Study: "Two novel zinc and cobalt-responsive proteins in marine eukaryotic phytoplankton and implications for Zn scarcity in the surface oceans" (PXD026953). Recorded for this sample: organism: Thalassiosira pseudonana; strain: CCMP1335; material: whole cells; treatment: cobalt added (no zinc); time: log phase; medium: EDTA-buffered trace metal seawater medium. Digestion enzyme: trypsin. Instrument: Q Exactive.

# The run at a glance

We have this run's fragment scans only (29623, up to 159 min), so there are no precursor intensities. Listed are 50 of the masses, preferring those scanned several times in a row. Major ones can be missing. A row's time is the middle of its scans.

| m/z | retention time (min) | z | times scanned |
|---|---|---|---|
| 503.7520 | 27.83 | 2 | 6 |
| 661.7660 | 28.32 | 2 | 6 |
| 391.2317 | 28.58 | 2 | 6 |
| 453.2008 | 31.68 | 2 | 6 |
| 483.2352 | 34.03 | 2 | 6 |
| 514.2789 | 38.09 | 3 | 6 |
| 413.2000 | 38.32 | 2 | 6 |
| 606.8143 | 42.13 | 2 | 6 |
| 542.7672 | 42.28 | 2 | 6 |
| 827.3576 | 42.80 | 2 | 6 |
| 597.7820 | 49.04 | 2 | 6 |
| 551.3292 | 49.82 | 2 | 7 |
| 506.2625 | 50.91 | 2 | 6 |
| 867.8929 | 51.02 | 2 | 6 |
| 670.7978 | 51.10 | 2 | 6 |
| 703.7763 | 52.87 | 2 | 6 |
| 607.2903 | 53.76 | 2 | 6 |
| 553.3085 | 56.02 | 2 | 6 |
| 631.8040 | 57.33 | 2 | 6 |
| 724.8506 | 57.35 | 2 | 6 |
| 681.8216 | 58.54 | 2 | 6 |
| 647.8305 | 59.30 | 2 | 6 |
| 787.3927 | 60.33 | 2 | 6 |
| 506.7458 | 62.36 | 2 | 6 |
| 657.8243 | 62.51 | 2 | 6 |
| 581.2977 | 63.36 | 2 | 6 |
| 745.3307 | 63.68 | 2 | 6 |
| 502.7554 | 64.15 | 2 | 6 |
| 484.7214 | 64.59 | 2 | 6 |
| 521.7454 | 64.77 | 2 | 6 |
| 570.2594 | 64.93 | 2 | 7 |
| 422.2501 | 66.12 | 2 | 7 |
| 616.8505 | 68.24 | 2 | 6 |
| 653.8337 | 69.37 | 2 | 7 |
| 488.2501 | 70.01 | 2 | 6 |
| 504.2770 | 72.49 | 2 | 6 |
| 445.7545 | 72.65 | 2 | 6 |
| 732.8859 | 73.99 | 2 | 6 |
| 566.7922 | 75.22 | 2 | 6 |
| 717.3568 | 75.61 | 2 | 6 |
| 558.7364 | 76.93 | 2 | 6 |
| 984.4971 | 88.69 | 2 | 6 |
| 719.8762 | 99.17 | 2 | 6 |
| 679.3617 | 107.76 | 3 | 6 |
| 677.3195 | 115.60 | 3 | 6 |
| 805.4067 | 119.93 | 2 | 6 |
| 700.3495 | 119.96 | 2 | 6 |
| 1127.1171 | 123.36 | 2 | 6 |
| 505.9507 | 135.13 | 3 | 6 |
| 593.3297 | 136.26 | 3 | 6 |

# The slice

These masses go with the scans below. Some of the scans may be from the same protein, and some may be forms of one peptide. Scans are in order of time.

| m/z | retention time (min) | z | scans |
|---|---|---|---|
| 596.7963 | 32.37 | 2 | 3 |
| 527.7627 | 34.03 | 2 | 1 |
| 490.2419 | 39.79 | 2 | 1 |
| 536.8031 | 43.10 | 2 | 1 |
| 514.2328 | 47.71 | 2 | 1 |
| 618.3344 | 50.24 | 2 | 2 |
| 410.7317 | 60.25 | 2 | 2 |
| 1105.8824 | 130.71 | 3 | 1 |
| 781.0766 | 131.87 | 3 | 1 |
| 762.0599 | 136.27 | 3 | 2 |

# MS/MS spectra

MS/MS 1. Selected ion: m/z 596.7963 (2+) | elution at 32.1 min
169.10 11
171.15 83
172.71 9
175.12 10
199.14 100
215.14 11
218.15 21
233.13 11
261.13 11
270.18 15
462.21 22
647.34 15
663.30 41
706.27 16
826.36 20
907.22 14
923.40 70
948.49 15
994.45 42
Peak labels:
b2	199.14
a2	171.15
y8	923.40
y9	994.45
y6	663.30
y2	218.15
y7	826.36
int PYNSED	706.27
b3	270.18
int AP	169.10
Best hit: VVAPYNSEDAK (almost certain)
Source protein: Pyruvate dehydrogenase E1 component subunit beta (PDHB1, B8LC08, Thalassiosira pseudonana)

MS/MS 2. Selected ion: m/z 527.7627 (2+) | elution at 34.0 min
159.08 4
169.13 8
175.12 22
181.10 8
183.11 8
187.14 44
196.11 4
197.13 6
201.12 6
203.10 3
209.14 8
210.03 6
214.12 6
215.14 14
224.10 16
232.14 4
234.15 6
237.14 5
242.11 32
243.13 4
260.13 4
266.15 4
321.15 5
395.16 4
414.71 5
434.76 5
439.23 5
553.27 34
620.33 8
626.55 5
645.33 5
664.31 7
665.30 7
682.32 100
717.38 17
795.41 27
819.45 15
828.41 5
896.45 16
Peak labels:
y5	682.32
int TI-CO	187.14
y4	553.27
b3-H2O	242.11
y6	795.41
y1	175.12
y7	896.45
int TI	215.14
y5-NH3	665.30
y5-H2O	664.31
int TI-H2O	197.13
y3	439.23
y2-NH3	321.15
int IE	243.13
b2	159.08
b3	260.13
int TT	203.10
Best hit: GTTIENTYR (almost certain)
Source protein: Elongation factor P (THAPSDRAFT_1889, B8BS79, Thalassiosira pseudonana)

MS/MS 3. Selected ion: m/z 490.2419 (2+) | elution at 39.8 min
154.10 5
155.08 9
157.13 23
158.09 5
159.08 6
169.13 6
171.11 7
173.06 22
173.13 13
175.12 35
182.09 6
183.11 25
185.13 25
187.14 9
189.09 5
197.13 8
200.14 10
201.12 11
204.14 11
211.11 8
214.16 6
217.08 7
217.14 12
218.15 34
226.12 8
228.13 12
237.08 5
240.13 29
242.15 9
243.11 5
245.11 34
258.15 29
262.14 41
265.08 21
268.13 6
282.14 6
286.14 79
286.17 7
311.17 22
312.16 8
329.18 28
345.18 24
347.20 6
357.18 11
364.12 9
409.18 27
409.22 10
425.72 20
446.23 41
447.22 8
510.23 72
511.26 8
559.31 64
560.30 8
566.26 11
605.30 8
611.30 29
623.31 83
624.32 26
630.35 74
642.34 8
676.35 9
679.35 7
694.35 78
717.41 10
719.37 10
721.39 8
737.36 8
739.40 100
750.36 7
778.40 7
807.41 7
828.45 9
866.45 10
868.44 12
Peak labels:
y5	623.31
b3	286.14
y6	694.35
y6-CH4SO	630.35
y4	510.23
y5-CH4SO	559.31
y2	262.14
y4-CH4SO	446.23
y2-NH3	245.11
a3	258.15
a4	329.18
y3	409.18
y3-CH4SO	345.18
b2	173.06
b4	357.18
int TM[+15.9949]D	364.12
y5^2	312.16
y5-H2O	605.30
b3-H2O	268.13
Best hit: GDLALTM[+15.9949]DK (almost certain)
Source protein: Transaldolase (TAL1_1, B8BVA0, Thalassiosira pseudonana)

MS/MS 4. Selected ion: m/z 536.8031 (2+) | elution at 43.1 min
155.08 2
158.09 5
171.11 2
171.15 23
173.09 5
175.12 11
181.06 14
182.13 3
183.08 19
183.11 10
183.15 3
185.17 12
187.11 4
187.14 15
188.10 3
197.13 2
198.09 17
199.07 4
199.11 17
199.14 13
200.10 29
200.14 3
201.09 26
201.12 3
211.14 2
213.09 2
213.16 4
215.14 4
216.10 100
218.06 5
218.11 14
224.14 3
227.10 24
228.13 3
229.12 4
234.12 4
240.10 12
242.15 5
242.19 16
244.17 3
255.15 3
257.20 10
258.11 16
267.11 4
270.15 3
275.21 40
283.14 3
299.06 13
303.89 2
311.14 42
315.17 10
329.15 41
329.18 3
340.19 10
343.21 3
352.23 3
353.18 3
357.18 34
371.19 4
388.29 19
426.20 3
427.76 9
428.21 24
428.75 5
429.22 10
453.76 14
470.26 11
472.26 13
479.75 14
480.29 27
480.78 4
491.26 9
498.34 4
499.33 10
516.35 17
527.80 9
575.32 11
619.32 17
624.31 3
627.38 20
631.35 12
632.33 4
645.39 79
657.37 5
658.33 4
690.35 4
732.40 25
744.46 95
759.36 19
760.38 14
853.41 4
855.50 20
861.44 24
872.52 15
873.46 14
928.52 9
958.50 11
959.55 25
Peak labels:
int SQ	216.10
y6	744.46
y5	645.39
b3-H2O	311.14
b3	329.15
y2	275.21
int QVE	357.18
b2	201.09
y8	959.55
y5-H2O	627.38
y7-NH3	855.50
b2-H2O	183.08
y3	388.29
int SQ-H2O	198.09
y4	516.35
int EQ	258.11
int LK	242.19
y7	872.52
int EQ-H2O	240.10
int VEQL	470.26
y4-NH3	499.33
y2-H2O	257.20
int SQV	315.17
y7-H2O^2	427.76
parent-H2O^2	527.80
int QL	242.15
a2	173.09
int EQL	371.19
y4-H2O	498.34
int VE	229.12
int SQ-CO	188.10
int EQL-H2O	353.18
int VE-CO	201.12
int QV-CO	200.14
int QV	228.13
Best hit: [+42.0106]-ASQVEQLKK (almost certain)
Source protein: Transaldolase (TAL1_1, B8BVA0, Thalassiosira pseudonana)
Likely co-fragmented peptide: IPELQTQSR (2+), giving y1 175.12, b2 211.14, b3 340.19, y4 491.26, y5 619.32, y6 732.40, y7 861.44, y8 958.50

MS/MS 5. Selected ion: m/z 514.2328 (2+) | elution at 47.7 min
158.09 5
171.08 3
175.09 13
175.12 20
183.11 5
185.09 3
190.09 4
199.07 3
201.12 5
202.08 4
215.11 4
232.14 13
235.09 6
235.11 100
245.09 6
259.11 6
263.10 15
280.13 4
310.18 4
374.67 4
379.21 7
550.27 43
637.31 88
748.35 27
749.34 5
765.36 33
Peak labels:
a2	235.11
y6	637.31
y5	550.27
y7	765.36
y1	175.12
b2	263.10
y2	232.14
y3	379.21
int SGN	259.11
b2-H2O	245.09
y1-NH3	158.09
y2-NH3	215.11
y7-NH3^2	374.67
Best hit: DFQSGNFGR (almost certain)
Source protein: Pirin (THAPS_6894, B5YMS6, Thalassiosira pseudonana)

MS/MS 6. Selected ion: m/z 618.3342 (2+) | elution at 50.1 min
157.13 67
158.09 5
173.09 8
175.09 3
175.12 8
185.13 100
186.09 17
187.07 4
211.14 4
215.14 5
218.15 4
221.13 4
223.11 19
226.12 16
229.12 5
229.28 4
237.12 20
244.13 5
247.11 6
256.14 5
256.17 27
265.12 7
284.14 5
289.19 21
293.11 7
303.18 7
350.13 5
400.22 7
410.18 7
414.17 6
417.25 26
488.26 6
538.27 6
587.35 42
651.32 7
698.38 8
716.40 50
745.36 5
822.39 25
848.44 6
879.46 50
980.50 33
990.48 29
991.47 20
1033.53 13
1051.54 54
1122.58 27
Peak labels:
b2	185.13
a2	157.13
y10	1051.54
y7	716.40
y8	879.46
y6	587.35
y9	980.50
b3	256.17
y11	1122.58
y4	417.25
y3	289.19
int TY-CO	237.12
int AAT-H2O	226.12
y10-H2O	1033.53
y7-H2O	698.38
int AT	173.09
y4-NH3	400.22
int TY	265.12
int YE	293.11
int TY-H2O	247.11
int YEG	350.13
int AAT	244.13
y2	218.15
int EG	187.07
Best hit: IAATYEGIQAAK (almost certain)
Source protein: Transaldolase (TAL1_1, B8BVA0, Thalassiosira pseudonana)

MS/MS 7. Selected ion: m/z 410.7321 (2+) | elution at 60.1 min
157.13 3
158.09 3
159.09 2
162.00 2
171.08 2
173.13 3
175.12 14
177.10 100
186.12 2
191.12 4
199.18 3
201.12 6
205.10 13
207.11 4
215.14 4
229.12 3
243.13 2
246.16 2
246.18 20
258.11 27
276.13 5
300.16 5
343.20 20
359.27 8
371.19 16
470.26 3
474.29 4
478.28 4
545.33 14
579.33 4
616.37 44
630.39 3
Peak labels:
a2	177.10
y6	616.37
int AAD	258.11
y2	246.18
int AADI	371.19
y5	545.33
b2	205.10
y3	359.27
int DI-CO	201.12
int ADI	300.16
b3	276.13
y4	474.29
int DI	229.12
Best hit: GFAADIVK (almost certain)
Source protein: Transaldolase (TAL1_1, B8BVA0, Thalassiosira pseudonana)

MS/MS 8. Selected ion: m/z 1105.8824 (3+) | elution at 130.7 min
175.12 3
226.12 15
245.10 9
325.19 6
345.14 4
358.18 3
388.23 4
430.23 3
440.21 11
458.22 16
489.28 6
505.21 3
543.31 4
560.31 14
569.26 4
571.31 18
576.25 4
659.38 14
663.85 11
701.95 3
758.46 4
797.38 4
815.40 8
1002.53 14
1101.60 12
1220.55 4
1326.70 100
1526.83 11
Peak labels:
y12	1326.70
b6	571.31
b5	458.22
int PQ	226.12
y6	659.38
y5	560.31
y9	1002.53
y10	1101.60
y12^2	663.85
y14	1526.83
b5-H2O	440.21
int PM[+15.9949]	245.10
b8	815.40
b4-H2O	325.19
y4	489.28
int PQVED	569.26
y7	758.46
b8-H2O	797.38
int PM[+15.9949]PYA	576.25
int TGAD	345.14
a6	543.31
y3	388.23
int IPM[+15.9949]	358.18
a5	430.23
int PM[+15.9949]PY	505.21
y1	175.12
Best hit: ITGADIPM[+15.9949]PYATDLENASLPQVEDVVATVNR (highly likely)
Source protein: Pyruvate dehydrogenase E1 component subunit beta (PDHB1, B8LC08, Thalassiosira pseudonana)

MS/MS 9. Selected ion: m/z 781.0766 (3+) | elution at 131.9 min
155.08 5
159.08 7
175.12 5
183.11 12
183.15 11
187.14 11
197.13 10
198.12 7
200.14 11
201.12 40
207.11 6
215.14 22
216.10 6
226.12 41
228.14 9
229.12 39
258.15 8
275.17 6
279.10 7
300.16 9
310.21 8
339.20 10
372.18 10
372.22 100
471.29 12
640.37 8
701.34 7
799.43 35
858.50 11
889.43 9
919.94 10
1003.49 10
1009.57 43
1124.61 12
Peak labels:
y3	372.22
b2	215.14
b10	1124.61
y4	471.29
a2	187.14
int LEE	372.18
y9	1003.49
b2-H2O	197.13
int PQL	339.20
y8	889.43
y2-NH3	258.15
b3-H2O	310.21
b6	640.37
y6	701.34
y2	275.17
Best hit: LTISPQLLEELTNSTDDVPQK (highly likely)
Source protein: Transaldolase (TAL1_1, B8BVA0, Thalassiosira pseudonana)

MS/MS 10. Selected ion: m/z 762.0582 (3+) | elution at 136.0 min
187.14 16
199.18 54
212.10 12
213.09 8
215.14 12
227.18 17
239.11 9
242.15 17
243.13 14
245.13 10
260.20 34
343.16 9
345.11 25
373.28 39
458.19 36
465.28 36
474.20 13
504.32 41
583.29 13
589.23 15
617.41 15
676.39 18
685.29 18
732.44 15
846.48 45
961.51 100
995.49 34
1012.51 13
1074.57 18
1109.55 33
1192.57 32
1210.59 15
Peak labels: -
Best hit: no peptide assigned

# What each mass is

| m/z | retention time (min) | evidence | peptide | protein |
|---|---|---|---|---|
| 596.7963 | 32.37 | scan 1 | VVAPYNSEDAK | PDHB1 |
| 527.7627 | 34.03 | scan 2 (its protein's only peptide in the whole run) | GTTIENTYR | Elongation factor P (B8BS79) (rests on one peptide) |
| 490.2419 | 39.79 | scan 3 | GDLALTM[+15.9949]DK | Transaldolase (B8BVA0) |
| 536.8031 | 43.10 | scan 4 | [+42.0106]-ASQVEQLKK | Transaldolase (B8BVA0) |
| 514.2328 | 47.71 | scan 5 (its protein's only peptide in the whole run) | DFQSGNFGR | Pirin (B5YMS6) (rests on one peptide) |
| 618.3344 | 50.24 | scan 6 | IAATYEGIQAAK | Transaldolase (B8BVA0) |
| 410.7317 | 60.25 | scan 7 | GFAADIVK | Transaldolase (B8BVA0) |
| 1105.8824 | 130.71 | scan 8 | ITGADIPM[+15.9949]PYATDLENASLPQVEDVVATVNR | PDHB1 |
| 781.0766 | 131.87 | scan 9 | LTISPQLLEELTNSTDDVPQK | Transaldolase (B8BVA0) |
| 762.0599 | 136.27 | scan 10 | unlabelled | - |

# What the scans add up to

- Scans 1 and 8: 2 peptides of Pyruvate dehydrogenase E1 component subunit beta (PDHB1, B8LC08, Thalassiosira pseudonana). These scans cover residues 147-157 and 298-328 of its 336 residues.
- Scans 3, 4, 6, 7 and 9: 5 peptides of Transaldolase (TAL1_1, B8BVA0, Thalassiosira pseudonana). These scans cover residues 2-10, 61-69, 126-137, 235-255 and 296-303 of its 317 residues.